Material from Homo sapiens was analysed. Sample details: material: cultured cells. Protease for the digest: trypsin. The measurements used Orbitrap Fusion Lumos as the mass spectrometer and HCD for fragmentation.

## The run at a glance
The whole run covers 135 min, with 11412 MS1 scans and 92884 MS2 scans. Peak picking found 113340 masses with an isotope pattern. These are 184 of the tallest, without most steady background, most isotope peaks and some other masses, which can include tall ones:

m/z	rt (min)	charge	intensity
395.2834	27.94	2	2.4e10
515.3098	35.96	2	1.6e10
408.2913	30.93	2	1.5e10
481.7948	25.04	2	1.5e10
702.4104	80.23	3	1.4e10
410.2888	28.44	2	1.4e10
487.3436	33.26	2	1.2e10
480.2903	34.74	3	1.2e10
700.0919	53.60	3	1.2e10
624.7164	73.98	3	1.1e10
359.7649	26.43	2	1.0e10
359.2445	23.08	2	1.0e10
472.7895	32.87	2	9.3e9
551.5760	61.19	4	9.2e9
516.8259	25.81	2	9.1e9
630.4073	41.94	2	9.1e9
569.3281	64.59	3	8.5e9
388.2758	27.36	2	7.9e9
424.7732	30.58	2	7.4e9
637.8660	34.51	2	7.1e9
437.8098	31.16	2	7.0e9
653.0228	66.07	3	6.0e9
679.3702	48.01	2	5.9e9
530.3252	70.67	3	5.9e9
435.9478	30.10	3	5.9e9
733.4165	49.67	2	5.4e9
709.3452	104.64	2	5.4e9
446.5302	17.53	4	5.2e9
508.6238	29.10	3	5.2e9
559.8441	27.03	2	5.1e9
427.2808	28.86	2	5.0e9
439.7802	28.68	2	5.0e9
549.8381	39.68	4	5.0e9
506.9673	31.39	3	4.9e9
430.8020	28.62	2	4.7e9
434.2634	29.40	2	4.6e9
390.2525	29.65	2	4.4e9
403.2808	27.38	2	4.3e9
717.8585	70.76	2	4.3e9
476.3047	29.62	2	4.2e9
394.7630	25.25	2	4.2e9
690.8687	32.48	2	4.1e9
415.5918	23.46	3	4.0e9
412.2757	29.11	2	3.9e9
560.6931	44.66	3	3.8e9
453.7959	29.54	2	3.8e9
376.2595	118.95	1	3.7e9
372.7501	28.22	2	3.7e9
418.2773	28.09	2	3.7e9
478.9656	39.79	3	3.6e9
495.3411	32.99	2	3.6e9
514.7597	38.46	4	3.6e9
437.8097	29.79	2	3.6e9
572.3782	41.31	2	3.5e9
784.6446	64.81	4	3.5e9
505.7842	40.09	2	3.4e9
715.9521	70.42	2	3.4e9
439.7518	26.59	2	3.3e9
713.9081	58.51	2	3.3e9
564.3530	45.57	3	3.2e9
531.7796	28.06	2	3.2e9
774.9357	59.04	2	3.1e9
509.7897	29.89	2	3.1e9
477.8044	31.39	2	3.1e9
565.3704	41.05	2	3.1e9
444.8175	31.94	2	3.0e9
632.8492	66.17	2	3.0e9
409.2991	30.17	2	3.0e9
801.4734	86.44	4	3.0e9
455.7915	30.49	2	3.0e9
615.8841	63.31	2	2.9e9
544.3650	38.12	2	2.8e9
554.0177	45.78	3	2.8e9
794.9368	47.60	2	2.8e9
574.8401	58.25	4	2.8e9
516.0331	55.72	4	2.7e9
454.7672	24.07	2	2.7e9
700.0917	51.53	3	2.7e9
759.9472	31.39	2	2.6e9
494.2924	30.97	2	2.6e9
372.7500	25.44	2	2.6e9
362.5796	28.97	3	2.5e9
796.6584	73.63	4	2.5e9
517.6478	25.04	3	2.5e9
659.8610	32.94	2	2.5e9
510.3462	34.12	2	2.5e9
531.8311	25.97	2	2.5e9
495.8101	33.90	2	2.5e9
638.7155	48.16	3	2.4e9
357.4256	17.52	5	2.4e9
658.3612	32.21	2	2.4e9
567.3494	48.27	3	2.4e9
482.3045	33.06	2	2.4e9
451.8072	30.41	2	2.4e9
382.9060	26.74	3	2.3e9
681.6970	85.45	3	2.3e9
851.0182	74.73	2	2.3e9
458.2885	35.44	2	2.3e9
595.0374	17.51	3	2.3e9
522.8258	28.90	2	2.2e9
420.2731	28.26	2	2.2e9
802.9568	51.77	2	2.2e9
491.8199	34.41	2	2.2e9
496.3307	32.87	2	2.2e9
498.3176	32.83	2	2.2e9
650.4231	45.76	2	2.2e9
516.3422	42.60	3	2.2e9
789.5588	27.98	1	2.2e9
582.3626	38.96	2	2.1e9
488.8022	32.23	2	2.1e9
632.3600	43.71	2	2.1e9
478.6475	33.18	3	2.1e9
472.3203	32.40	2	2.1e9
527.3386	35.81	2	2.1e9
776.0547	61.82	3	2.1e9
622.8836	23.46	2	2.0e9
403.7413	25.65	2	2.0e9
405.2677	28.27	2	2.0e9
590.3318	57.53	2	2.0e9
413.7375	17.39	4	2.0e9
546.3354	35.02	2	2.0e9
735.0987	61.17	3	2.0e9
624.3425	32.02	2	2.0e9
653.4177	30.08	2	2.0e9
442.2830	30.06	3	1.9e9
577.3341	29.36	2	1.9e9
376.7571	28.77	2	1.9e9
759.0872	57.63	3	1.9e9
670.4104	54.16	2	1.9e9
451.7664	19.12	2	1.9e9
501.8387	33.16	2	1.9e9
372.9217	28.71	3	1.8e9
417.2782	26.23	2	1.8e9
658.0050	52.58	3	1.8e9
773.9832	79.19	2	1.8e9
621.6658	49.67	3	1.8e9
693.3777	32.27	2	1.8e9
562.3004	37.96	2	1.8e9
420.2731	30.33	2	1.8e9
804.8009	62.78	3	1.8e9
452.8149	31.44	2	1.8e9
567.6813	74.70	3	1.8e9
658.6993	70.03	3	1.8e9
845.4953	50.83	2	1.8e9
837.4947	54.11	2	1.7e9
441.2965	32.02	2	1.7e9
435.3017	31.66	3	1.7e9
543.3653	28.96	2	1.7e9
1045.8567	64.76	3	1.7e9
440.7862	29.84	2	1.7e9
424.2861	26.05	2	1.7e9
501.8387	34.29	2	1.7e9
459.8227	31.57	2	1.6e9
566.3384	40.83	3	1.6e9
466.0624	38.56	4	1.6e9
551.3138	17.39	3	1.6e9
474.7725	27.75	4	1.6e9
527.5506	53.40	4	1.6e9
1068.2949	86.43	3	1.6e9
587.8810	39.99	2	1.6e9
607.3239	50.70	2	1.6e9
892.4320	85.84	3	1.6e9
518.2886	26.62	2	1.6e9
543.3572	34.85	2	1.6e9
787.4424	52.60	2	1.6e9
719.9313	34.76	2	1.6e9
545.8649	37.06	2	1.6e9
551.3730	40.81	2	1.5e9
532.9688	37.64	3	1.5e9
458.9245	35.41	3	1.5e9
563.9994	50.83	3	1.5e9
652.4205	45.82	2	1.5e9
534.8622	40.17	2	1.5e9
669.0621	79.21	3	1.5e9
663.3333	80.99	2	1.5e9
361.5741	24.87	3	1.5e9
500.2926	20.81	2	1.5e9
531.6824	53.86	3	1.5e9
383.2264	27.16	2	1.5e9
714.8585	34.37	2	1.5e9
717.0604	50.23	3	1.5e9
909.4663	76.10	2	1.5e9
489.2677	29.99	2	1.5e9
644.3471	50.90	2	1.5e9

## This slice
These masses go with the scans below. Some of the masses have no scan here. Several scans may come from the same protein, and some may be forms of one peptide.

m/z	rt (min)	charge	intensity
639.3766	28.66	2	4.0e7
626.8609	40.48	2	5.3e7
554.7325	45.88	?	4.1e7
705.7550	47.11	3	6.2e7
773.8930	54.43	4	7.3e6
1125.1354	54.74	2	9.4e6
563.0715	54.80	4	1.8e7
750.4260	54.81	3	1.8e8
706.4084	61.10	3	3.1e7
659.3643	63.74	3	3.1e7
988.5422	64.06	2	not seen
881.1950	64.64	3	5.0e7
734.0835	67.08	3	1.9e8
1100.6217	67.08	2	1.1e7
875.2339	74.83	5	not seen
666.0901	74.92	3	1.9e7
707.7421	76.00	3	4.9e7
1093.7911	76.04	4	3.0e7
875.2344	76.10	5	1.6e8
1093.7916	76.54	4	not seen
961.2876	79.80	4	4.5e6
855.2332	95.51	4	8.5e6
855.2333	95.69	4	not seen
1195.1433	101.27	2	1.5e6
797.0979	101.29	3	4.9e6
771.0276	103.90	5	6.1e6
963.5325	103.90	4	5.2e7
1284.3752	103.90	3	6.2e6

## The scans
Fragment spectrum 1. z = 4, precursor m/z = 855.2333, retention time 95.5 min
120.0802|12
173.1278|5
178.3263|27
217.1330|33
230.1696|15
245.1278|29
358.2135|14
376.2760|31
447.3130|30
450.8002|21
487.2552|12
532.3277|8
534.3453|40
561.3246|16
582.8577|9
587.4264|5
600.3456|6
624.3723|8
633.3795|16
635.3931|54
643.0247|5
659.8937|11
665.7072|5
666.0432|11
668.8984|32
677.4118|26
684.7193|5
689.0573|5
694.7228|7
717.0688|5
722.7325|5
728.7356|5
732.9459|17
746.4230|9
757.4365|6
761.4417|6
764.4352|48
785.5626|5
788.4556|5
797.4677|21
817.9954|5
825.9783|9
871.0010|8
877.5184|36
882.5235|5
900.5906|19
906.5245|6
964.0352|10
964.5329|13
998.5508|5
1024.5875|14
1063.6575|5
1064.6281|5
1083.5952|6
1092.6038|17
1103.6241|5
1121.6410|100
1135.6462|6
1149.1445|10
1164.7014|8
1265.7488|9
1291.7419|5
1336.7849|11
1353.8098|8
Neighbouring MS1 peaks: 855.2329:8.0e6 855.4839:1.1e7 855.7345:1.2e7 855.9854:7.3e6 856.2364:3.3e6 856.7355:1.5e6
Shortlist:
  [+229.1629]-KVVDYTTAK[+229.1629]EFADSLGIPFLETSAK[+229.1629] 55%
  K[+229.1629]VVDYTTAK[+229.1629]EFADSLGIPFLETSAK[+229.1629] 40%
The peaks do not settle the modification site.
Protein: Ras-related protein Rab-1A (RAB1A, P62820)
Labelled peaks (best match): 120.0802 [Imm-F]; 217.1330 [int PF-CO]; 230.1696 [whole tag]; 245.1278 [int PF]; 358.2135 [int IPF]; 376.2760 [y1+]; 447.3130 [y2+]; 487.2552 [int PFLE]; 534.3453 [y3+]; 561.3246 [y8++]; 635.3931 [y4+]; 643.0247 [b13+++]; 728.7356 [b16+++]; 732.9459 [b9++]; 764.4352 [y5+]; 788.4556 [b10-H2O++]; 797.4677 [b10++]; 871.0010 [b11++]; 877.5184 [y6+]; 906.5245 [b12++]; 964.0352 [b13++]; 964.5329 [b13++ iso1]; 998.5508 [b14-H2O++]; 1024.5875 [y7+]; 1083.5952 [b16-H2O++]; 1092.6038 [b16++]; 1103.6241 [y8-H2O+]; 1121.6410 [y8+]; 1149.1445 [b17++]; 1291.7419 [y10+]

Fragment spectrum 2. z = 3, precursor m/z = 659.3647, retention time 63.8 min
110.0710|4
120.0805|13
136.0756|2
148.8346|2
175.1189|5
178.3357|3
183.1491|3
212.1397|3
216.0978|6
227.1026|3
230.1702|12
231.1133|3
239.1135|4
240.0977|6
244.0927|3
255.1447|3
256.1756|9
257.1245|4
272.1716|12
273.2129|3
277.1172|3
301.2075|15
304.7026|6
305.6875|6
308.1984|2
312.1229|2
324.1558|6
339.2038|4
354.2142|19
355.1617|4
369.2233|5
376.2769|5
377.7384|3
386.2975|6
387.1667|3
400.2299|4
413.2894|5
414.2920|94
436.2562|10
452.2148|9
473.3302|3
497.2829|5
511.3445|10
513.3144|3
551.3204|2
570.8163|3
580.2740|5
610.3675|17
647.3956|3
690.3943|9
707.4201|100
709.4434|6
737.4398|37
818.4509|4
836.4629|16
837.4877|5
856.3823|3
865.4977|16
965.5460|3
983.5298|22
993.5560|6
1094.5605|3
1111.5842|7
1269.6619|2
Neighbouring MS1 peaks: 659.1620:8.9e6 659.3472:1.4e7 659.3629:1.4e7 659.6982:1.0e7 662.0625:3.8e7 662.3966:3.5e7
Shortlist:
  [+229.1629]-ALPPEQQFEPPLQPR 99%
Protein: 2-aminoethanethiol dioxygenase (ADO, Q96SZ5)
Labelled peaks: 120.0805 [Imm-F]; 175.1189 [y1+]; 227.1026 [int PE]; 230.1702 [whole tag]; 255.1447 [y2-NH3+]; 257.1245 [int QQ]; 272.1716 [y2+]; 273.2129 [a1+]; 277.1172 [int FE]; 301.2075 [b1+]; 305.6875 [y5++]; 308.1984 [int LPP]; 324.1558 [int PPE]; 339.2038 [int PLQ]; 354.2142 [y6++]; 355.1617 [int PEQ]; 386.2975 [a2+]; 400.2299 [y3+]; 414.2920 [b2+]; 436.2562 [int PPLQ]; 452.2148 [int PPEQ]; 511.3445 [b3+]; 513.3144 [y4+]; 580.2740 [int PPEQQ]; 610.3675 [y5+]; 690.3943 [y6-NH3+]; 707.4201 [y6+]; 709.4434 [a5+]; 737.4398 [b5+]; 818.4509 [y7-H2O+]; 836.4629 [y7+]; 865.4977 [b6+]; 983.5298 [y8+]; 993.5560 [b7+]; 1094.5605 [y9-NH3+]; 1111.5842 [y9+]; 1269.6619 [b9+]

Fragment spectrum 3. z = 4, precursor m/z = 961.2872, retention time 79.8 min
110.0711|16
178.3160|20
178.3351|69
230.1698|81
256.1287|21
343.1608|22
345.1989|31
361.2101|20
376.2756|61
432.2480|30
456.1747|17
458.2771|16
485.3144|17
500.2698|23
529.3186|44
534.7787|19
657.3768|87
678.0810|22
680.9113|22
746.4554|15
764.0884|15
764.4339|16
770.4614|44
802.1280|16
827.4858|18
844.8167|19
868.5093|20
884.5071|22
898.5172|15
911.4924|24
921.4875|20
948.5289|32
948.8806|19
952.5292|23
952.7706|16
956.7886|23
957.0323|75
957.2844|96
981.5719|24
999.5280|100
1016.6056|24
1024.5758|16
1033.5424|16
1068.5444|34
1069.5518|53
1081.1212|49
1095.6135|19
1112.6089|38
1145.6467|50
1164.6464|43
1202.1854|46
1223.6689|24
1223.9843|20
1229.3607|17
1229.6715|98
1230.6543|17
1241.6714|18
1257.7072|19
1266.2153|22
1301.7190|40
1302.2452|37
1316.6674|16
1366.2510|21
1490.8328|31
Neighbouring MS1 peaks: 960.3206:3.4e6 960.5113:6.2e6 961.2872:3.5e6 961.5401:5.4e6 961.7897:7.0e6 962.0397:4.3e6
Shortlist:
  [+229.1629]-DLAQINDLQAQLEEANK[+229.1629]EK[+229.1629]QELQEK[+229.1629] 99%
Protein: Unconventional myosin-XVIIIa (MYO18A, Q92614)
Labelled peaks: 230.1698 [whole tag]; 343.1608 [int IND]; 345.1989 [b1+]; 376.2756 [y1+]; 458.2771 [b2+]; 529.3186 [b3+]; 657.3768 [b4+]; 678.0810 [y11+++]; 680.9113 [y7++]; 746.4554 [y4+]; 764.0884 [y13+++]; 770.4614 [b5+]; 884.5071 [b6+]; 948.5289 [y18+++]; 956.7886 [p-H2O++++]; 957.0323 [p-NH3++++]; 957.2844 [p-NH3++++ iso1]; 999.5280 [b7+]; 1016.6056 [y11++]; 1081.1212 [y12++]; 1112.6089 [b8+]; 1145.6467 [y13++]; 1202.1854 [y14++]; 1223.6689 [b9-NH3+]; 1241.6714 [b18++]; 1257.7072 [y15-NH3++]; 1266.2153 [y15++]; 1301.7190 [y16++]

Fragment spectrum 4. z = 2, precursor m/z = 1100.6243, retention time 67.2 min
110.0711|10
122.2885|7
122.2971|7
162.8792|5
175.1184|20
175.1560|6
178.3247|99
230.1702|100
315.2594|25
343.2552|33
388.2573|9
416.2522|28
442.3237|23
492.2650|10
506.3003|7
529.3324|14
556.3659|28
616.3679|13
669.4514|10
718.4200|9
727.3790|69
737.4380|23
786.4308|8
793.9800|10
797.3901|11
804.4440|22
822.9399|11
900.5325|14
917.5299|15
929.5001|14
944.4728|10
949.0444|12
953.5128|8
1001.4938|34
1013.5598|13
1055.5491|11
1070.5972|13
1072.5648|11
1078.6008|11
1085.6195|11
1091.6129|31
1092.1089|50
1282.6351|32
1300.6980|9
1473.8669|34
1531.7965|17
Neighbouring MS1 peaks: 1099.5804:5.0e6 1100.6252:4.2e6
Shortlist:
  [+229.1629]-IVNLGSSK[+229.1629]TDLFYER 99%
Protein: PHD finger-like domain-containing protein 5A (PHF5A, Q7RTV0)
Labelled peaks: 175.1184 [y1+]; 230.1702 [whole tag]; 315.2594 [a1+]; 343.2552 [b1+]; 442.3237 [b2+]; 556.3659 [b3+]; 669.4514 [b4+]; 727.3790 [y5+]; 737.4380 [b10++]; 793.9800 [b11++]; 822.9399 [y12++]; 900.5325 [b7+]; 929.5001 [y14++]; 949.0444 [b13++]; 1013.5598 [b14++]; 1091.6129 [p-H2O++]; 1092.1089 [p-NH3++]; 1300.6980 [y8+]; 1473.8669 [b10+]; 1531.7965 [y11+]

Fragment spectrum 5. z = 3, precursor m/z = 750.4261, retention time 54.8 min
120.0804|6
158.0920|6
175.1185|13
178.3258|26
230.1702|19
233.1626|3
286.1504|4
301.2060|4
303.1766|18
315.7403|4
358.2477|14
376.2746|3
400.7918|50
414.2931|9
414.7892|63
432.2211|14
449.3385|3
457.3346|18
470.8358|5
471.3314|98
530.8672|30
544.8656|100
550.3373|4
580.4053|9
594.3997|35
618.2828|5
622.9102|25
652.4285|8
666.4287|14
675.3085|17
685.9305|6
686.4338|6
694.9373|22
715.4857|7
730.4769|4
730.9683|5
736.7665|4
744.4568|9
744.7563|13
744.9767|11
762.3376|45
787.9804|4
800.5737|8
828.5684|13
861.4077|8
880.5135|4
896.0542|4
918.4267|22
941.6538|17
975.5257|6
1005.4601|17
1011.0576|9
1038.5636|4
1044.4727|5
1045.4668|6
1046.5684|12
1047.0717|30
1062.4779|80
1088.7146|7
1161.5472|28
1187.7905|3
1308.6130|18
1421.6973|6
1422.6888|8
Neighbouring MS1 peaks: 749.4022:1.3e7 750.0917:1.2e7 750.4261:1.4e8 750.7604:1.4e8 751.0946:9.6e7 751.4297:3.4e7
Shortlist:
  [+229.1629]-AK[+229.1629]GILFVGSGVSGGEEGAR 99%
Protein: 6-phosphogluconate dehydrogenase, decarboxylating (PGD, P52209)
Labelled peaks: 120.0804 [Imm-F]; 158.0920 [y1-NH3+]; 175.1185 [y1+]; 230.1702 [whole tag]; 286.1504 [y3-NH3+]; 301.2060 [b1+]; 303.1766 [y3+]; 358.2477 [b3++]; 414.7892 [b4++]; 432.2211 [y4+]; 471.3314 [b5++]; 544.8656 [b6++]; 594.3997 [b7++]; 618.2828 [y6+]; 622.9102 [b8++]; 666.4287 [b9++]; 675.3085 [y7+]; 685.9305 [b10-H2O++]; 686.4338 [b10-H2O++ iso1]; 694.9373 [b10++]; 715.4857 [b3+]; 744.7563 [p-NH3+++]; 762.3376 [y8+]; 787.9804 [b12++]; 800.5737 [a4+]; 828.5684 [b4+]; 861.4077 [y9+]; 918.4267 [y10+]; 941.6538 [b5+]; 1005.4601 [y11+]; 1044.4727 [y12-H2O+]; 1045.4668 [y12-H2O+ iso1]; 1062.4779 [y12+]; 1088.7146 [b6+]; 1161.5472 [y13+]; 1187.7905 [b7+]; 1308.6130 [y14+]; 1421.6973 [y15+]; 1422.6888 [y15+ iso1]

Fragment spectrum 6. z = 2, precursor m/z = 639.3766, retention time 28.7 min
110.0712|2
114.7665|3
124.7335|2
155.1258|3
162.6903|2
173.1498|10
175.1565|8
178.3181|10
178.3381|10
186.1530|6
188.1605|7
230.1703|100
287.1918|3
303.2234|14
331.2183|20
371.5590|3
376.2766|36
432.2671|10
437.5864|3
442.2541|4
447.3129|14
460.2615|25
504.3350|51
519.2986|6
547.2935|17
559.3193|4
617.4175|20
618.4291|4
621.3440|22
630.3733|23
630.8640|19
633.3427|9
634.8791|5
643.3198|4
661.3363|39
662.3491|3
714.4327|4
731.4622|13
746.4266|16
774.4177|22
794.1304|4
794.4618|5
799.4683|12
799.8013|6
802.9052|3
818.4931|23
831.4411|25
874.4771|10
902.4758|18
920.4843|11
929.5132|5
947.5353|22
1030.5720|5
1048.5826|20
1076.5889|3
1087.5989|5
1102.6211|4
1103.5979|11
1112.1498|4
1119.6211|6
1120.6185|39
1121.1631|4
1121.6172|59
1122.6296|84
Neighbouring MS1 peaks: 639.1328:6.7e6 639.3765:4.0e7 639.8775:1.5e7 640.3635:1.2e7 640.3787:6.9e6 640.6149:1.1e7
Shortlist:
  [+229.1629]-TESNLGAK[+229.1629] 99%
Protein: Large ribosomal subunit protein mL46 (MRPL46, Q9H2W6)
Labelled peaks: 230.1703 [whole tag]; 303.2234 [a1+]; 331.2183 [b1+]; 376.2766 [y1+]; 432.2671 [a2+]; 442.2541 [b2-H2O+]; 447.3129 [y2+]; 460.2615 [b2+]; 504.3350 [y3+]; 519.2986 [a3+]; 547.2935 [b3+]; 617.4175 [y4+]; 630.3733 [p-H2O++]; 630.8640 [p-NH3++]; 633.3427 [a4+]; 643.3198 [b4-H2O+]; 661.3363 [b4+]; 714.4327 [y5-NH3+]; 731.4622 [y5+]; 746.4266 [a5+]; 774.4177 [b5+]; 818.4931 [y6+]; 831.4411 [b6+]; 902.4758 [b7+]; 947.5353 [y7+]

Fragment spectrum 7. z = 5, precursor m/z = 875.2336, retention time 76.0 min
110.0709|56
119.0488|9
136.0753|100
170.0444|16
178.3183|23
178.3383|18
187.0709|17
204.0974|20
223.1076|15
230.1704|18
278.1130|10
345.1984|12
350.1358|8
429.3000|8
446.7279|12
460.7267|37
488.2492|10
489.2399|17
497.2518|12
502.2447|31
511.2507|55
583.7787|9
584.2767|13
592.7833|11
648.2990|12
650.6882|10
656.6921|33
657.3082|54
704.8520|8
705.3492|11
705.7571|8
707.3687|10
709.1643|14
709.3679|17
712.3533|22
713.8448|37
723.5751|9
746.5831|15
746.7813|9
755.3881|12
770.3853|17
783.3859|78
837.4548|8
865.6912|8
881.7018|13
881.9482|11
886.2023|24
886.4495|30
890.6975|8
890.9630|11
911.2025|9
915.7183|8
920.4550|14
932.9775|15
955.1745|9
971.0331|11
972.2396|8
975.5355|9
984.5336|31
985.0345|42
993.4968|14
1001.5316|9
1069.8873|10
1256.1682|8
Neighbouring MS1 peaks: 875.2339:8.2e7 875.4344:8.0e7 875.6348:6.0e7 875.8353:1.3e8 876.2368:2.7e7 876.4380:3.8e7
Shortlist:
  [+229.1629]-DYFGAHTYELLAK[+229.1629]PGQFIHTNWTGHGGTVSSSSYNA 90%
Protein: 6-phosphogluconate dehydrogenase, decarboxylating (PGD, P52209)
Labelled peaks: 110.0709 [Imm-H]; 136.0753 [Imm-Y]; 187.0709 [y2-NH3+]; 204.0974 [y2+]; 230.1704 [whole tag]; 278.1130 [int YN]; 345.1984 [b1+]; 350.1358 [y3-NH3+]; 429.3000 [int AK[+229.1629]]; 460.7267 [b6++]; 502.2447 [b7-H2O++]; 511.2507 [b7++]; 583.7787 [b8-H2O++]; 584.2767 [b8-H2O++ iso1]; 592.7833 [b8++]; 648.2990 [b9-H2O++]; 656.6921 [b13+++]; 657.3082 [b9++]; 712.3533 [b4+]; 713.8448 [b10++]; 755.3881 [a5+]; 770.3853 [b11++]; 783.3859 [b5+]; 837.4548 [b18+++]; 920.4550 [b6+]; 975.5355 [b13-H2O++]; 984.5336 [b13++]; 985.0345 [b13++ iso1]

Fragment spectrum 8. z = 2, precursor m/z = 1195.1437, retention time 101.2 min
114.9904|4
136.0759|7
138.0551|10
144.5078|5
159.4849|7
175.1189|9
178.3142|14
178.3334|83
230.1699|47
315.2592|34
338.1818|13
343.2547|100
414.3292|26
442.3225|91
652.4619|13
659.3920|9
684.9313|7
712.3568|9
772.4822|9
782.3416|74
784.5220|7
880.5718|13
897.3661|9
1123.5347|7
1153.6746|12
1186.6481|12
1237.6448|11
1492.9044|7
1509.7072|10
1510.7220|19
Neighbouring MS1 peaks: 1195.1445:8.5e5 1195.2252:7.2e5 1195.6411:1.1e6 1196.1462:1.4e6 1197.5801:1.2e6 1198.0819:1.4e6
Shortlist:
  [+229.1629]-LVPLLDTGDIIIDGGNSEYR 99%
Protein: 6-phosphogluconate dehydrogenase, decarboxylating (PGD, P52209)
Labelled peaks: 136.0759 [Imm-Y]; 175.1189 [y1+]; 230.1699 [whole tag]; 315.2592 [a1+]; 338.1818 [y2+]; 343.2547 [b1+]; 414.3292 [a2+]; 442.3225 [b2+]; 652.4619 [b4+]; 782.3416 [y7+]; 880.5718 [b6+]; 897.3661 [y8+]; 1123.5347 [y10+]; 1153.6746 [b9+]; 1492.9044 [b12+]; 1509.7072 [y14+]

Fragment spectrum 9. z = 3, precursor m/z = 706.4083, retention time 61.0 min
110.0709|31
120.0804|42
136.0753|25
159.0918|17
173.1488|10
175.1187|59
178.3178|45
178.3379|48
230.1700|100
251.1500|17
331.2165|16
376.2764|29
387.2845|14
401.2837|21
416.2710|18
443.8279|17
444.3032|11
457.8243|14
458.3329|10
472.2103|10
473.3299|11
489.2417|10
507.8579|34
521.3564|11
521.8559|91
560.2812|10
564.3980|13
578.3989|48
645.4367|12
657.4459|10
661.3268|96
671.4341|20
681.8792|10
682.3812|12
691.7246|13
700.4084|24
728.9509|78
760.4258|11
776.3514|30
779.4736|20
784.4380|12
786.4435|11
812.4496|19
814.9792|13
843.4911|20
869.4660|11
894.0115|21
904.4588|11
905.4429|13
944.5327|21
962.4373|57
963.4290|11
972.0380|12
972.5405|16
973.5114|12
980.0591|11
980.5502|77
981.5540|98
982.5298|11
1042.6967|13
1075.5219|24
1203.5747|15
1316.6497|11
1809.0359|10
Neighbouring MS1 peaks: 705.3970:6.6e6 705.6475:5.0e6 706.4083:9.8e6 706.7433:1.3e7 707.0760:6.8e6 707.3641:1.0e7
Shortlist:
  [+229.1629]-TIK[+229.1629]LQIWDTAGQER 99%
Protein: Ras-related protein Rab-1A (RAB1A, P62820) (or a close relative)
Labelled peaks: 159.0918 [Imm-W]; 175.1187 [y1+]; 230.1700 [whole tag]; 331.2165 [b1+]; 401.2837 [b3++]; 444.3032 [b2+]; 457.8243 [b4++]; 472.2103 [y4-NH3+]; 489.2417 [y4+]; 521.8559 [b5++]; 560.2812 [y5+]; 578.3989 [b6++]; 661.3268 [y6+]; 671.4341 [b7++]; 700.4084 [p-H2O+++]; 728.9509 [b8++]; 776.3514 [y7+]; 779.4736 [b9++]; 814.9792 [b10++]; 843.4911 [b11++]; 894.0115 [y13++]; 962.4373 [y8+]; 972.0380 [b13++]; 972.5405 [b13++ iso1]; 1042.6967 [b5+]; 1075.5219 [y9+]; 1203.5747 [y10+]; 1316.6497 [y11+]

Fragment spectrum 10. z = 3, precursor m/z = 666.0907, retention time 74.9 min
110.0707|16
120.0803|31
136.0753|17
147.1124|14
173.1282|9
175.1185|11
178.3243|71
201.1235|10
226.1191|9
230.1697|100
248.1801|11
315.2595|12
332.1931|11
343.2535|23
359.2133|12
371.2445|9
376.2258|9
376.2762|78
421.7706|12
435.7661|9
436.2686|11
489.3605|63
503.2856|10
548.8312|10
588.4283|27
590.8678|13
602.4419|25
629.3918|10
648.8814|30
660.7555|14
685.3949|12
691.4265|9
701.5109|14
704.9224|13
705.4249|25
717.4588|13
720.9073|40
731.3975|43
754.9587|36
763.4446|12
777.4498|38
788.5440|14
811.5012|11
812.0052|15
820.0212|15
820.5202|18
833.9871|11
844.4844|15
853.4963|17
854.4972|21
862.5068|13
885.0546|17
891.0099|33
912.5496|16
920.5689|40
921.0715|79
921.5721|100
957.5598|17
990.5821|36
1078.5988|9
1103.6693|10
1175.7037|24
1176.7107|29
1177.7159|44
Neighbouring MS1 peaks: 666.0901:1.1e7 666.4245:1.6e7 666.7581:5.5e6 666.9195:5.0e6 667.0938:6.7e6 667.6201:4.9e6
Shortlist:
  [+229.1629]-ELLREPAGLSLVLK[+229.1629] 99%
Protein: Connector enhancer of kinase suppressor of ras 1 (CNKSR1, Q969H4)
Labelled peaks: 230.1697 [whole tag]; 359.2133 [b1+]; 371.2445 [b4++]; 376.2762 [y1+]; 435.7661 [b5++]; 489.3605 [y2+]; 588.4283 [y3+]; 701.5109 [y4+]; 704.9224 [b11++]; 788.5440 [y5+]; 853.4963 [b5-NH3+]

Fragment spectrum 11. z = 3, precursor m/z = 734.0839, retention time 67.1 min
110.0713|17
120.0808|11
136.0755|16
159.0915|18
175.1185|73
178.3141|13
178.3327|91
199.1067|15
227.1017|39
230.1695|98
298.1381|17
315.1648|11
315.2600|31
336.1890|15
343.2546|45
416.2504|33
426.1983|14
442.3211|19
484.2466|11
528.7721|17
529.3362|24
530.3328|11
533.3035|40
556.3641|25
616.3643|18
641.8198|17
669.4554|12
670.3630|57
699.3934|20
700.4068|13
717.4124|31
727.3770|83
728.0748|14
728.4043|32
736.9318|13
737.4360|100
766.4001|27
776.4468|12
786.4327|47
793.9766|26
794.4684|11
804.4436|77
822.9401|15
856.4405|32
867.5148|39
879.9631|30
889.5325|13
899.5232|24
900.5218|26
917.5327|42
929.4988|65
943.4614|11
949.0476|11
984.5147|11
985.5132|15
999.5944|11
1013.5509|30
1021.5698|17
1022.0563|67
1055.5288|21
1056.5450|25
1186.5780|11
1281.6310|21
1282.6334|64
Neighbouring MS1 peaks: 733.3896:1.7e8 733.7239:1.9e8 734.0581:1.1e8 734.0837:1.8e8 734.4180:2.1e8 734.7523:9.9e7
The same neutral mass as scan 4, in a different charge state and at about the same time. Recurring here: scan 4's b4+, b10++, b11++, b13++, y1+, y5+, y12++ and y14++.
Shortlist:
  [+229.1629]-IVNLGSSK[+229.1629]TDLFYER 99%
Protein: PHD finger-like domain-containing protein 5A (PHF5A, Q7RTV0)
Labelled peaks: 120.0808 [Imm-F]; 136.0755 [Imm-Y]; 175.1185 [y1+]; 230.1695 [whole tag]; 315.2600 [a1+]; 343.2546 [b1+]; 442.3211 [b2+]; 556.3641 [b3+]; 669.4554 [b4+]; 727.3770 [y5+]; 728.0748 [p-H2O+++]; 728.4043 [p-NH3+++]; 737.4360 [b10++]; 766.4001 [y11++]; 793.9766 [b11++]; 822.9401 [y12++]; 867.5148 [b12++]; 879.9631 [y13++]; 929.4988 [y14++]; 943.4614 [y7+]; 949.0476 [b13++]
Further peaks fit a co-eluting peptide: [+229.1629]-WLSTSIPEAQWHSSLAR, charge 3, m/z 733.39; its peaks: 529.3362 [b2+]; 533.3035 [y5+]; 616.3643 [b3+]; 670.3630 [y6+]; 717.4124 [b4+]; 804.4436 [b5+]; 856.4405 [y7+]; 917.5327 [b6+]; 1055.5288 [y9+]; 1281.6310 [y11+]

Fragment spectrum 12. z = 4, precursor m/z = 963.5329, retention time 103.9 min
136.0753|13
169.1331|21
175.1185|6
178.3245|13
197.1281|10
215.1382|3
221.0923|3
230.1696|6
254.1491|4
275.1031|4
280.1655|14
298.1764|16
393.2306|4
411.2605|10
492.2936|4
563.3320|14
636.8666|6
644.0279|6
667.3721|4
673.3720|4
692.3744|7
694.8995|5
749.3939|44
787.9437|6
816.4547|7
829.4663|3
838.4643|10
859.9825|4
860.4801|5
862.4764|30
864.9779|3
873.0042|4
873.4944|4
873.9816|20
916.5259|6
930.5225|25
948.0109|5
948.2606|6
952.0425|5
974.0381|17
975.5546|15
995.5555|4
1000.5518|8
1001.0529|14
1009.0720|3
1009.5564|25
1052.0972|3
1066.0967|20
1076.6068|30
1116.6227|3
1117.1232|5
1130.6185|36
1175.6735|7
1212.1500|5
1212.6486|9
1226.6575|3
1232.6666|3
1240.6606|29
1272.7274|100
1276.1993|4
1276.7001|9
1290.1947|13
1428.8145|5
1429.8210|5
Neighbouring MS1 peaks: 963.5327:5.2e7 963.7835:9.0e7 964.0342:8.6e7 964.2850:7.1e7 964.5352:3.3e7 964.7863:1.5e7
Shortlist:
  DSAGQK[+229.1629]GTGK[+229.1629]WTAISALEYGVPVTLIGEAVFAR 99%
Protein: 6-phosphogluconate dehydrogenase, decarboxylating (PGD, P52209)
Labelled peaks: 136.0753 [Imm-Y]; 169.1331 [int VP-CO]; 175.1185 [y1+]; 197.1281 [int VP]; 215.1382 [int TL]; 221.0923 [int YG]; 230.1696 [whole tag]; 254.1491 [int GVP]; 280.1655 [int PVT-H2O]; 298.1764 [int PVT]; 411.2605 [int PVTL]; 492.2936 [y4+]; 563.3320 [y5+]; 636.8666 [y12++]; 673.3720 [b16+++]; 692.3744 [y6+]; 694.8995 [b10++]; 749.3939 [y7+]; 787.9437 [b11++]; 829.4663 [b12-H2O++]; 838.4643 [b12++]; 862.4764 [y8+]; 864.9779 [b13-H2O++]; 873.9816 [b13++]; 930.5225 [b14++]; 974.0381 [b15++]; 975.5546 [y9+]; 1000.5518 [b16-H2O++]; 1001.0529 [b16-NH3++]; 1009.5564 [b16++]; 1066.0967 [b17++]; 1076.6068 [y10+]; 1130.6185 [b18++]; 1175.6735 [y11+]; 1212.1500 [b19++]; 1212.6486 [b19++ iso1]; 1240.6606 [b20++]; 1272.7274 [y12+]; 1290.1947 [b21++]; 1428.8145 [y14+]; 1429.8210 [y14+ iso1]

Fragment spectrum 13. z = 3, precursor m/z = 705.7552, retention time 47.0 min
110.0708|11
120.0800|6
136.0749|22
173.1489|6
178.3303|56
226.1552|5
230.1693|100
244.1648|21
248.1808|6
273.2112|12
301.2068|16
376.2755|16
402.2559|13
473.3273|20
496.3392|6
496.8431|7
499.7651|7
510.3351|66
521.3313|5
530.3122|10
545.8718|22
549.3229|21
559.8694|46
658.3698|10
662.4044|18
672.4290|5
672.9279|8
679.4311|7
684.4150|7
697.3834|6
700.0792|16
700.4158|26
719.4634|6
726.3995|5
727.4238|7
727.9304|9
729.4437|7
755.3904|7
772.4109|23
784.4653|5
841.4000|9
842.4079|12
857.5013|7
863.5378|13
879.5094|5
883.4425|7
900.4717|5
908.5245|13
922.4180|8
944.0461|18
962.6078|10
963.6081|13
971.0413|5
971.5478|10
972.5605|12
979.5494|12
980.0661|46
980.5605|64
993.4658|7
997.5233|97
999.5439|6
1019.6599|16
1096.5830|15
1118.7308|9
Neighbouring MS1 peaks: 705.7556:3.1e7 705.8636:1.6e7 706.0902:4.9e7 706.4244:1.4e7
Shortlist: no reliable match

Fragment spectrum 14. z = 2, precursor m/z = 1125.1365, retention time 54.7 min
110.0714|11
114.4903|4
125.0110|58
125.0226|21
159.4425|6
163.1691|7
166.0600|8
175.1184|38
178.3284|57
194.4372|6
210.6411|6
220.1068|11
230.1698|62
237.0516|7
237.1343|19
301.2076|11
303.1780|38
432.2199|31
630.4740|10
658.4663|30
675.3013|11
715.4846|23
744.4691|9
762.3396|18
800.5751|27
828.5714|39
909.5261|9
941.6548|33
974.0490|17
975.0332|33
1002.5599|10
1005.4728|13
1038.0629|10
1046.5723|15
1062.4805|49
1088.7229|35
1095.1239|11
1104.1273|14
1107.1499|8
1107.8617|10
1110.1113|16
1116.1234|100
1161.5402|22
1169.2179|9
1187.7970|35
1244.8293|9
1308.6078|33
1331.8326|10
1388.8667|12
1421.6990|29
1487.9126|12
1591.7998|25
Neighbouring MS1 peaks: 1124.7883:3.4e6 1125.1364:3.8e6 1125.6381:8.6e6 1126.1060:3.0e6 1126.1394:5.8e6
Same neutral mass as scan 5, in a different charge state and at about the same time. The peaks in common include that scan's y4+, y7+, y8+, y11+, y12+, y13+, y14+ and y15+.
Shortlist:
  [+229.1629]-AK[+229.1629]GILFVGSGVSGGEEGAR 99%
Protein: 6-phosphogluconate dehydrogenase, decarboxylating (PGD, P52209)
Labelled peaks: 175.1184 [y1+]; 230.1698 [whole tag]; 301.2076 [b1+]; 303.1780 [y3+]; 432.2199 [y4+]; 630.4740 [a2+]; 658.4663 [b2+]; 675.3013 [y7+]; 715.4846 [b3+]; 744.4691 [b11++]; 762.3396 [y8+]; 800.5751 [a4+]; 828.5714 [b4+]; 909.5261 [b15++]; 941.6548 [b5+]; 974.0490 [b16++]; 975.0332 [y18++]; 1002.5599 [b17++]; 1005.4728 [y11+]; 1038.0629 [b18++]; 1062.4805 [y12+]; 1088.7229 [b6+]; 1116.1234 [p-H2O++]; 1161.5402 [y13+]; 1187.7970 [b7+]; 1244.8293 [b8+]; 1308.6078 [y14+]; 1331.8326 [b9+]; 1388.8667 [b10+]; 1421.6990 [y15+]; 1487.9126 [b11+]; 1591.7998 [y17+]

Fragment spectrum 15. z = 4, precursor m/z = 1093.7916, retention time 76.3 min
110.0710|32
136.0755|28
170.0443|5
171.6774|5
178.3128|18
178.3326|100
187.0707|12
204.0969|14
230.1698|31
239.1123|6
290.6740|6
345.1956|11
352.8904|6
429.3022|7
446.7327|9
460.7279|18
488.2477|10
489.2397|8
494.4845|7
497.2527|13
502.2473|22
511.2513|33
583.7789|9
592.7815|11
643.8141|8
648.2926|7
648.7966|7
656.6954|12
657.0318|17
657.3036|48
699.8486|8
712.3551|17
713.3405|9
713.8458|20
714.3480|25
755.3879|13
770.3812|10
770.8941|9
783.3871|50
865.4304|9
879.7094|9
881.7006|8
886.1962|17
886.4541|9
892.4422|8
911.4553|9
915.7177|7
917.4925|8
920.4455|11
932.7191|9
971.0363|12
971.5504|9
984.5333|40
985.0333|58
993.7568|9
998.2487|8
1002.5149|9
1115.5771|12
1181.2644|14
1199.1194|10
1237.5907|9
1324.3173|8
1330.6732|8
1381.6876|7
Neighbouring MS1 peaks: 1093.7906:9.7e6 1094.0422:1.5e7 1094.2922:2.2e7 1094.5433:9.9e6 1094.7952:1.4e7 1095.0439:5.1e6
Same neutral mass as scan 7, in a different charge state and at about the same time. Shared peaks include scan 7's b7++, b8++, b9++, b10++, b11++, b13++, b13+++ and y2+.
Shortlist:
  [+229.1629]-DYFGAHTYELLAK[+229.1629]PGQFIHTNWTGHGGTVSSSSYNA 90%
Protein: 6-phosphogluconate dehydrogenase, decarboxylating (PGD, P52209)
Labelled peaks: 110.0710 [Imm-H]; 136.0755 [Imm-Y]; 187.0707 [y2-NH3+]; 204.0969 [y2+]; 230.1698 [whole tag]; 239.1123 [int HT]; 345.1956 [b1+]; 429.3022 [int AK[+229.1629]]; 460.7279 [b6++]; 502.2473 [b7-H2O++]; 511.2513 [b7++]; 583.7789 [b8-H2O++]; 592.7815 [b8++]; 648.2926 [b9-H2O++]; 648.7966 [b9-H2O++ iso1]; 656.6954 [b13+++]; 657.0318 [b13+++ iso1]; 657.3036 [b9++]; 712.3551 [b4+]; 713.8458 [b10++]; 714.3480 [b10++ iso1]; 755.3879 [a5+]; 770.3812 [b11++]; 783.3871 [b5+]; 920.4455 [b6+]; 984.5333 [b13++]; 985.0333 [b13++ iso1]; 1199.1194 [b17++]; 1381.6876 [y24++]

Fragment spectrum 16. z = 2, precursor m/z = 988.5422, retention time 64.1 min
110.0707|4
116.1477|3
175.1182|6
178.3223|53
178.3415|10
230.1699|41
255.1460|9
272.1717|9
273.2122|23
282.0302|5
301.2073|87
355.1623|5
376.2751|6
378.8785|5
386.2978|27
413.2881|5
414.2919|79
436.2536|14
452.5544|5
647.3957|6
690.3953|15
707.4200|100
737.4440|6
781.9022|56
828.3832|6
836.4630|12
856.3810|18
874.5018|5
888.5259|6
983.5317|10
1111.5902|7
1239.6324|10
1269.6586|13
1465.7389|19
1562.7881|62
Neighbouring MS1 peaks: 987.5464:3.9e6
Same neutral mass as scan 2, at another charge and at about the same time. Shared peaks include scan 2's b5+, b9+, y1+, y2+, y6+, y7+, y8+ and y9+.
Shortlist:
  [+229.1629]-ALPPEQQFEPPLQPR 99%
Protein: 2-aminoethanethiol dioxygenase (ADO, Q96SZ5)
Labelled peaks: 175.1182 [y1+]; 230.1699 [whole tag]; 255.1460 [y2-NH3+]; 272.1717 [y2+]; 273.2122 [a1+]; 301.2073 [b1+]; 355.1623 [int PEQ]; 386.2978 [a2+]; 414.2919 [b2+]; 436.2536 [int PPLQ]; 690.3953 [y6-NH3+]; 707.4200 [y6+]; 737.4440 [b5+]; 781.9022 [y13++]; 836.4630 [y7+]; 983.5317 [y8+]; 1111.5902 [y9+]; 1269.6586 [b9+]; 1465.7389 [y12+]; 1562.7881 [y13+]

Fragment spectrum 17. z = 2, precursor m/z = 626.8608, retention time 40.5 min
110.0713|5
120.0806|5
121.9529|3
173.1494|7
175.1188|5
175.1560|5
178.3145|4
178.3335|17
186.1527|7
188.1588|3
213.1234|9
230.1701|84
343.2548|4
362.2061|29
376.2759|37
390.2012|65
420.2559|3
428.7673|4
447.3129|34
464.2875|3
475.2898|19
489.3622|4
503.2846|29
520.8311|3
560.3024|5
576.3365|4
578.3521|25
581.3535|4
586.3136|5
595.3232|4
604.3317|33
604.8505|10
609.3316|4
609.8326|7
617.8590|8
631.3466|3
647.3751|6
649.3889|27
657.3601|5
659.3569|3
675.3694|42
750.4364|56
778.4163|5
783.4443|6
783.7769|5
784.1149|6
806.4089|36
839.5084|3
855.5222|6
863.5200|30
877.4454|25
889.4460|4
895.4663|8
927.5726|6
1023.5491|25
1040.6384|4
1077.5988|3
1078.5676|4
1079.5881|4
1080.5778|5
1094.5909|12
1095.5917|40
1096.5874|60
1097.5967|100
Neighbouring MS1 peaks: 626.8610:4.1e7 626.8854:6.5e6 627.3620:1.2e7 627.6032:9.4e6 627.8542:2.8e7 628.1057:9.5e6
Shortlist:
  [+229.1629]-C[+57.0215]ITAMAK[+229.1629] 99%
Protein: Paxillin (PXN, P49023)
Labelled peaks: 230.1701 [whole tag]; 362.2061 [a1+]; 376.2759 [y1+]; 390.2012 [b1+]; 447.3129 [y2+]; 475.2898 [a2+]; 503.2846 [b2+]; 576.3365 [a3+]; 578.3521 [y3+]; 604.3317 [b3+]; 617.8590 [p-H2O++]; 647.3751 [a4+]; 649.3889 [y4+]; 657.3601 [b4-H2O+]; 675.3694 [b4+]; 750.4364 [y5+]; 778.4163 [a5+]; 806.4089 [b5+]; 863.5200 [y6+]; 877.4454 [b6+]

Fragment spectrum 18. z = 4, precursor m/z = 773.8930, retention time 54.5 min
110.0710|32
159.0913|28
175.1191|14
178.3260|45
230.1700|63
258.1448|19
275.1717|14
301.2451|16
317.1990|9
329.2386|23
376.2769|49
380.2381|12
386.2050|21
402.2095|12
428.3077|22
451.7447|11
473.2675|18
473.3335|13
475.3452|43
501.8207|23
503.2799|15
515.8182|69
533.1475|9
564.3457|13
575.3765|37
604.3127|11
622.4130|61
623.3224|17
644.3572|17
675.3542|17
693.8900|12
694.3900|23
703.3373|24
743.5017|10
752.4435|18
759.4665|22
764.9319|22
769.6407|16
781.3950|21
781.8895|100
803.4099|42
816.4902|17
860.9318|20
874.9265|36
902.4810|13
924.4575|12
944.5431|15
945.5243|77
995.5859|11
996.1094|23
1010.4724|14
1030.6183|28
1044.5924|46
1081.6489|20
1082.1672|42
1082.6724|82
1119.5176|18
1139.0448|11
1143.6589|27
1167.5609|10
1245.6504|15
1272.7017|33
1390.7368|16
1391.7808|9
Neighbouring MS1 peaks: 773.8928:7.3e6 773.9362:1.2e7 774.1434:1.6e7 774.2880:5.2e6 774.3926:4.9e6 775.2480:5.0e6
Shortlist:
  [+229.1629]-K[+229.1629]VGTGEPC[+57.0215]C[+57.0215]DWVGDEGAGHFVK[+229.1629] 99%
Protein: 6-phosphogluconate dehydrogenase, decarboxylating (PGD, P52209)
Labelled peaks: 110.0710 [Imm-H]; 159.0913 [Imm-W]; 230.1700 [whole tag]; 258.1448 [int VGT]; 376.2769 [y1+]; 380.2381 [y4++]; 475.3452 [y2+]; 515.8182 [b6++]; 533.1475 [int PC[+57.0215]C[+57.0215]D]; 564.3457 [b7++]; 622.4130 [y3+]; 623.3224 [y10++]; 644.3572 [b8++]; 759.4665 [y4+]; 769.6407 [p-NH3++++]; 781.8895 [b10++]; 816.4902 [y5+]; 874.9265 [b11++]; 924.4575 [b12++]; 944.5431 [y7+]; 1010.4724 [b14++]; 1030.6183 [b6+]; 1139.0448 [b17++]; 1167.5609 [b18++]; 1245.6504 [y10+]

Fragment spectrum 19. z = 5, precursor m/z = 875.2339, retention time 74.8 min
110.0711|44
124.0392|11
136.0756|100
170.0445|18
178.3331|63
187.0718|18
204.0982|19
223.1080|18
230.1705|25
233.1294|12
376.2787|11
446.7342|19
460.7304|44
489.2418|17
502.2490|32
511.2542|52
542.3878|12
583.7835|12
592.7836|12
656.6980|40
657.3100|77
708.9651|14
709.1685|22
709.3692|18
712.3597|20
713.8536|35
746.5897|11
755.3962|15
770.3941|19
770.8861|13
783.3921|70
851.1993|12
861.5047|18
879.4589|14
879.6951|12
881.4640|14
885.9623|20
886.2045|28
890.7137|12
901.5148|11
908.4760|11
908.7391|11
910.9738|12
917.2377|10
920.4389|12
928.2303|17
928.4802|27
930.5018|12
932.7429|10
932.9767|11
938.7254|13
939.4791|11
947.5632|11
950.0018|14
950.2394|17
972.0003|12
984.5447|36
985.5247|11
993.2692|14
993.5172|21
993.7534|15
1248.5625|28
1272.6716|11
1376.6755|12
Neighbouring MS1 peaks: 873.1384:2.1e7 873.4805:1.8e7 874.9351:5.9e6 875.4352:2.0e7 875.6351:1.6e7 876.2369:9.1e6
The same precursor as scan 7. Shared peaks include that scan's b7++, b8++, b9++, b10++, b11++, b13++, b13+++ and y2+.
Shortlist:
  [+229.1629]-DYFGAHTYELLAK[+229.1629]PGQFIHTNWTGHGGTVSSSSYNA 90%
Protein: 6-phosphogluconate dehydrogenase, decarboxylating (PGD, P52209)
Labelled peaks: 110.0711 [Imm-H]; 136.0756 [Imm-Y]; 187.0718 [y2-NH3+]; 204.0982 [y2+]; 230.1705 [whole tag]; 460.7304 [b6++]; 502.2490 [b7-H2O++]; 511.2542 [b7++]; 542.3878 [int LAK[+229.1629]]; 583.7835 [b8-H2O++]; 592.7836 [b8++]; 656.6980 [b13+++]; 657.3100 [b9++]; 712.3597 [b4+]; 713.8536 [b10++]; 755.3962 [a5+]; 770.3941 [b11++]; 783.3921 [b5+]; 984.5447 [b13++]

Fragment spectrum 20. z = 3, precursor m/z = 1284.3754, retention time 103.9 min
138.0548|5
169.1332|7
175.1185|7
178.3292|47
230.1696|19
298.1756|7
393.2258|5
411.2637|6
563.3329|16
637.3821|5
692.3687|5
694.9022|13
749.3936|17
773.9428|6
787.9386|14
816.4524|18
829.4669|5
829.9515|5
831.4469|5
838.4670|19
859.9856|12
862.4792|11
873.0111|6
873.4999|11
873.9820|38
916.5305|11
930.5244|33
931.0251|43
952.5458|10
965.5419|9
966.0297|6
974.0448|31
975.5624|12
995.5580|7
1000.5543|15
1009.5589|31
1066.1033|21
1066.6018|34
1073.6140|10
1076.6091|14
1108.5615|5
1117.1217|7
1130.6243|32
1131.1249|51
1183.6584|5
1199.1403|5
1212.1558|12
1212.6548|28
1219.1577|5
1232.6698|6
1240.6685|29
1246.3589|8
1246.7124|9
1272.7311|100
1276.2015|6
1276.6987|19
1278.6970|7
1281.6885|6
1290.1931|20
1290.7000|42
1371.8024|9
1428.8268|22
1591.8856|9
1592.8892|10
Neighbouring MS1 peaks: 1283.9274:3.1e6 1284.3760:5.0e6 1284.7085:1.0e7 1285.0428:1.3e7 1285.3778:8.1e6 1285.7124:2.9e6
The same neutral mass as scan 12, at another charge and at about the same time. Recurring here: that scan's y5+, y6+, y7+, y8+, y9+, y10+, y12+ and y14+.
Shortlist:
  DSAGQK[+229.1629]GTGK[+229.1629]WTAISALEYGVPVTLIGEAVFAR 99%
Protein: 6-phosphogluconate dehydrogenase, decarboxylating (PGD, P52209)
Labelled peaks: 175.1185 [y1+]; 230.1696 [whole tag]; 298.1756 [int PVT]; 393.2258 [y3+]; 411.2637 [int PVTL]; 563.3329 [y5+]; 692.3687 [y6+]; 694.9022 [b10++]; 749.3936 [y7+]; 787.9386 [b11++]; 816.4524 [b6+]; 829.4669 [b12-H2O++]; 829.9515 [b12-NH3++]; 838.4670 [b12++]; 862.4792 [y8+]; 873.9820 [b13++]; 930.5244 [b14++]; 931.0251 [b14++ iso1]; 974.0448 [b15++]; 975.5624 [y9+]; 1000.5543 [b16-H2O++]; 1009.5589 [b16++]; 1066.1033 [b17++]; 1066.6018 [b17++ iso1]; 1076.6091 [y10+]; 1130.6243 [b18++]; 1131.1249 [b18++ iso1]; 1212.1558 [b19++]; 1212.6548 [b19++ iso1]; 1240.6685 [b20++]; 1272.7311 [y12+]; 1278.6970 [p-NH3+++]; 1281.6885 [b21-NH3++]; 1290.1931 [b21++]; 1290.7000 [b21++ iso1]; 1371.8024 [y13+]; 1428.8268 [y14+]; 1591.8856 [y15+]; 1592.8892 [y15+ iso1]

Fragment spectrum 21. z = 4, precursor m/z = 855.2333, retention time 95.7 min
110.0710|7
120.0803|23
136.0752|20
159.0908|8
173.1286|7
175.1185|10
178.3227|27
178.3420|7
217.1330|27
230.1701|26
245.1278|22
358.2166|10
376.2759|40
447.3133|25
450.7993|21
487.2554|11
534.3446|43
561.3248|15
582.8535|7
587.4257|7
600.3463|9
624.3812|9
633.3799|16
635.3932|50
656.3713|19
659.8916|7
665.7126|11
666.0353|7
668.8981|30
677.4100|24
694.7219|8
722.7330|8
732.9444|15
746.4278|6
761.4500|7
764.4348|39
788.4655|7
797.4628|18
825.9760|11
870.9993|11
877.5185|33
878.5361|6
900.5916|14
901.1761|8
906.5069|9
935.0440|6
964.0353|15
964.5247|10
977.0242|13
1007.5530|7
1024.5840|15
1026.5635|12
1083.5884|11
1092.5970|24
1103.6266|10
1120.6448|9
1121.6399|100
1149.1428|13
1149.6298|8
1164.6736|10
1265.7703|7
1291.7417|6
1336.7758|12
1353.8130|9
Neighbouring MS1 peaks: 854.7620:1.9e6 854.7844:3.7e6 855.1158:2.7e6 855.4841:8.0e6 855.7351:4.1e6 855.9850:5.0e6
Shortlist:
  [+229.1629]-KVVDYTTAK[+229.1629]EFADSLGIPFLETSAK[+229.1629] 65%
  K[+229.1629]VVDYTTAK[+229.1629]EFADSLGIPFLETSAK[+229.1629] 35%
The peaks do not settle the modification site.
Protein: Ras-related protein Rab-1A (RAB1A, P62820)
Labelled peaks (best match): 120.0803 [Imm-F]; 136.0752 [Imm-Y]; 217.1330 [int PF-CO]; 230.1701 [whole tag]; 245.1278 [int PF]; 376.2759 [y1+]; 447.3133 [y2+]; 487.2554 [int PFLE]; 534.3446 [y3+]; 561.3248 [y8++]; 635.3932 [y4+]; 732.9444 [b9++]; 746.4278 [y12++]; 764.4348 [y5+]; 788.4655 [b10-H2O++]; 797.4628 [b10++]; 870.9993 [b11++]; 877.5185 [y6+]; 964.0353 [b13++]; 1007.5530 [b14++]; 1024.5840 [y7+]; 1083.5884 [b16-H2O++]; 1092.5970 [b16++]; 1103.6266 [y8-H2O+]; 1121.6399 [y8+]; 1149.1428 [b17++]; 1291.7417 [y10+]

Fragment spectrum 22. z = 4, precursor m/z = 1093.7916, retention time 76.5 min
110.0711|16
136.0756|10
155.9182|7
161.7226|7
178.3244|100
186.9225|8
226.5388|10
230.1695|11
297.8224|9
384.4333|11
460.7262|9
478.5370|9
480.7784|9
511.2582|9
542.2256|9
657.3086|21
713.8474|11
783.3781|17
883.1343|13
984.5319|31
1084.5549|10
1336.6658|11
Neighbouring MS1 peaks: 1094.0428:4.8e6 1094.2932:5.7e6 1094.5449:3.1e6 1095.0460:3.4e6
Same precursor as scan 15 and at about the same time. Recurring here: scan 15's b5+, b6++, b7++, b9++, b10++ and b13++.
Shortlist:
  [+229.1629]-DYFGAHTYELLAK[+229.1629]PGQFIHTNWTGHGGTVSSSSYNA 60%
Protein: 6-phosphogluconate dehydrogenase, decarboxylating (PGD, P52209), if the peptide is right
Labelled peaks: 110.0711 [Imm-H]; 136.0756 [Imm-Y]; 230.1695 [whole tag]; 460.7262 [b6++]; 511.2582 [b7++]; 657.3086 [b9++]; 713.8474 [b10++]; 783.3781 [b5+]; 883.1343 [b19+++]; 984.5319 [b13++]

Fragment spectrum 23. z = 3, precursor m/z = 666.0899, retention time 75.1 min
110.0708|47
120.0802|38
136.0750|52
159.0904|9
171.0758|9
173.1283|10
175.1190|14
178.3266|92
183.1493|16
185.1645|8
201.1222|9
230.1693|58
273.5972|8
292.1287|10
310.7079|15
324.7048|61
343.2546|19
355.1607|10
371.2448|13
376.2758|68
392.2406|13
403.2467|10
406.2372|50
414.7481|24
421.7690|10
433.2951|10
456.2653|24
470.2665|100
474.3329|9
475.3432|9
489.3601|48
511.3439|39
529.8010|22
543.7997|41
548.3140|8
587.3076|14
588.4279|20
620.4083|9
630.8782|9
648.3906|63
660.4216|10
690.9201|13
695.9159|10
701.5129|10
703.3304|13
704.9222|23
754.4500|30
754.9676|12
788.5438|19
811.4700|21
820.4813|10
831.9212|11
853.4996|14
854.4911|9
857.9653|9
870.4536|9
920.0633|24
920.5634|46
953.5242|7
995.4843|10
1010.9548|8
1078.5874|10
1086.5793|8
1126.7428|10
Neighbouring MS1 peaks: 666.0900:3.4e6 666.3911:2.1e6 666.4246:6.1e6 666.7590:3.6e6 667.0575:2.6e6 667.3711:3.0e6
The same precursor as scan 10 and at about the same time. The peaks in common include that scan's b4++, b11++, y1+, y2+, y3+, y4+ and y5+.
Shortlist:
  [+229.1629]-ELLREPAGLSLVLK[+229.1629] 98%
Protein: Connector enhancer of kinase suppressor of ras 1 (CNKSR1, Q969H4)
Labelled peaks: 230.1693 [whole tag]; 355.1607 [int EPAG]; 371.2448 [b4++]; 376.2758 [y1+]; 489.3601 [y2+]; 588.4279 [y3+]; 660.4216 [p-NH3+++]; 695.9159 [b11-H2O++]; 701.5129 [y4+]; 704.9222 [b11++]; 754.4500 [b12++]; 788.5438 [y5+]; 853.4996 [b5-NH3+]; 1126.7428 [y9+]

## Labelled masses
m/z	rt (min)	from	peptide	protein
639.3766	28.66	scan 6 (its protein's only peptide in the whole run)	[+229.1629]-TESNLGAK[+229.1629]	MRPL46 (rests on one peptide)
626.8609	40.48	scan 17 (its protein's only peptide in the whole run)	[+229.1629]-C[+57.0215]ITAMAK[+229.1629]	PXN (rests on one peptide)
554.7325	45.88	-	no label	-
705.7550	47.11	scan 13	no label	-
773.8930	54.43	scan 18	[+229.1629]-K[+229.1629]VGTGEPC[+57.0215]C[+57.0215]DWVGDEGAGHFVK[+229.1629]	PGD
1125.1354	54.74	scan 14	[+229.1629]-AK[+229.1629]GILFVGSGVSGGEEGAR	PGD
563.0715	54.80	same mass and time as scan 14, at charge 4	[+229.1629]-AK[+229.1629]GILFVGSGVSGGEEGAR	PGD
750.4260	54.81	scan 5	[+229.1629]-AK[+229.1629]GILFVGSGVSGGEEGAR	PGD
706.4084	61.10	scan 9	[+229.1629]-TIK[+229.1629]LQIWDTAGQER	RAB1A (or a close relative)
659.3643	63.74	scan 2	[+229.1629]-ALPPEQQFEPPLQPR	ADO
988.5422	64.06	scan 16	[+229.1629]-ALPPEQQFEPPLQPR	ADO
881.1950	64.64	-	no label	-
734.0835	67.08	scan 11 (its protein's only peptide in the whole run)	[+229.1629]-IVNLGSSK[+229.1629]TDLFYER	PHF5A (rests on one peptide)
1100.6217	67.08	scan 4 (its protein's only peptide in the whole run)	[+229.1629]-IVNLGSSK[+229.1629]TDLFYER	PHF5A (rests on one peptide)
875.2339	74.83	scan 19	[+229.1629]-DYFGAHTYELLAK[+229.1629]PGQFIHTNWTGHGGTVSSSSYNA	PGD
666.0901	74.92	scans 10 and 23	[+229.1629]-ELLREPAGLSLVLK[+229.1629]	CNKSR1
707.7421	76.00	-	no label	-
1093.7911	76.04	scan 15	[+229.1629]-DYFGAHTYELLAK[+229.1629]PGQFIHTNWTGHGGTVSSSSYNA	PGD
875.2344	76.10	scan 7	[+229.1629]-DYFGAHTYELLAK[+229.1629]PGQFIHTNWTGHGGTVSSSSYNA	PGD
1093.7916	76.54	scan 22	[+229.1629]-DYFGAHTYELLAK[+229.1629]PGQFIHTNWTGHGGTVSSSSYNA (uncertain)	PGD, if the peptide is right
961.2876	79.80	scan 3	[+229.1629]-DLAQINDLQAQLEEANK[+229.1629]EK[+229.1629]QELQEK[+229.1629]	MYO18A
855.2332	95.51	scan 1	[+229.1629]-KVVDYTTAK[+229.1629]EFADSLGIPFLETSAK[+229.1629] (site uncertain)	RAB1A
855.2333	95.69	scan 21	[+229.1629]-KVVDYTTAK[+229.1629]EFADSLGIPFLETSAK[+229.1629] (site uncertain)	RAB1A
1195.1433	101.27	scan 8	[+229.1629]-LVPLLDTGDIIIDGGNSEYR	PGD
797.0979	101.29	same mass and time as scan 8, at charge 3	[+229.1629]-LVPLLDTGDIIIDGGNSEYR	PGD
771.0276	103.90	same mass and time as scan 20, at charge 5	DSAGQK[+229.1629]GTGK[+229.1629]WTAISALEYGVPVTLIGEAVFAR	PGD
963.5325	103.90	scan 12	DSAGQK[+229.1629]GTGK[+229.1629]WTAISALEYGVPVTLIGEAVFAR	PGD
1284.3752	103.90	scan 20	DSAGQK[+229.1629]GTGK[+229.1629]WTAISALEYGVPVTLIGEAVFAR	PGD

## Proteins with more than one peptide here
- Scans 1, 9 and 21: 2 peptides of Ras-related protein Rab-1A (RAB1A, P62820). These scans cover residues 59-72 and 132-156 of its 205 residues. 1 of the peptides could also come from a close relative.
- Scans 5, 7, 8, 12, 14, 15, 18, 19 and 20: 5 peptides of 6-phosphogluconate dehydrogenase, decarboxylating (PGD, P52209). These scans cover residues 88-107, 118-136, 163-184, 256-288 and 448-483 of its 483 residues. Scan 22 may belong here too.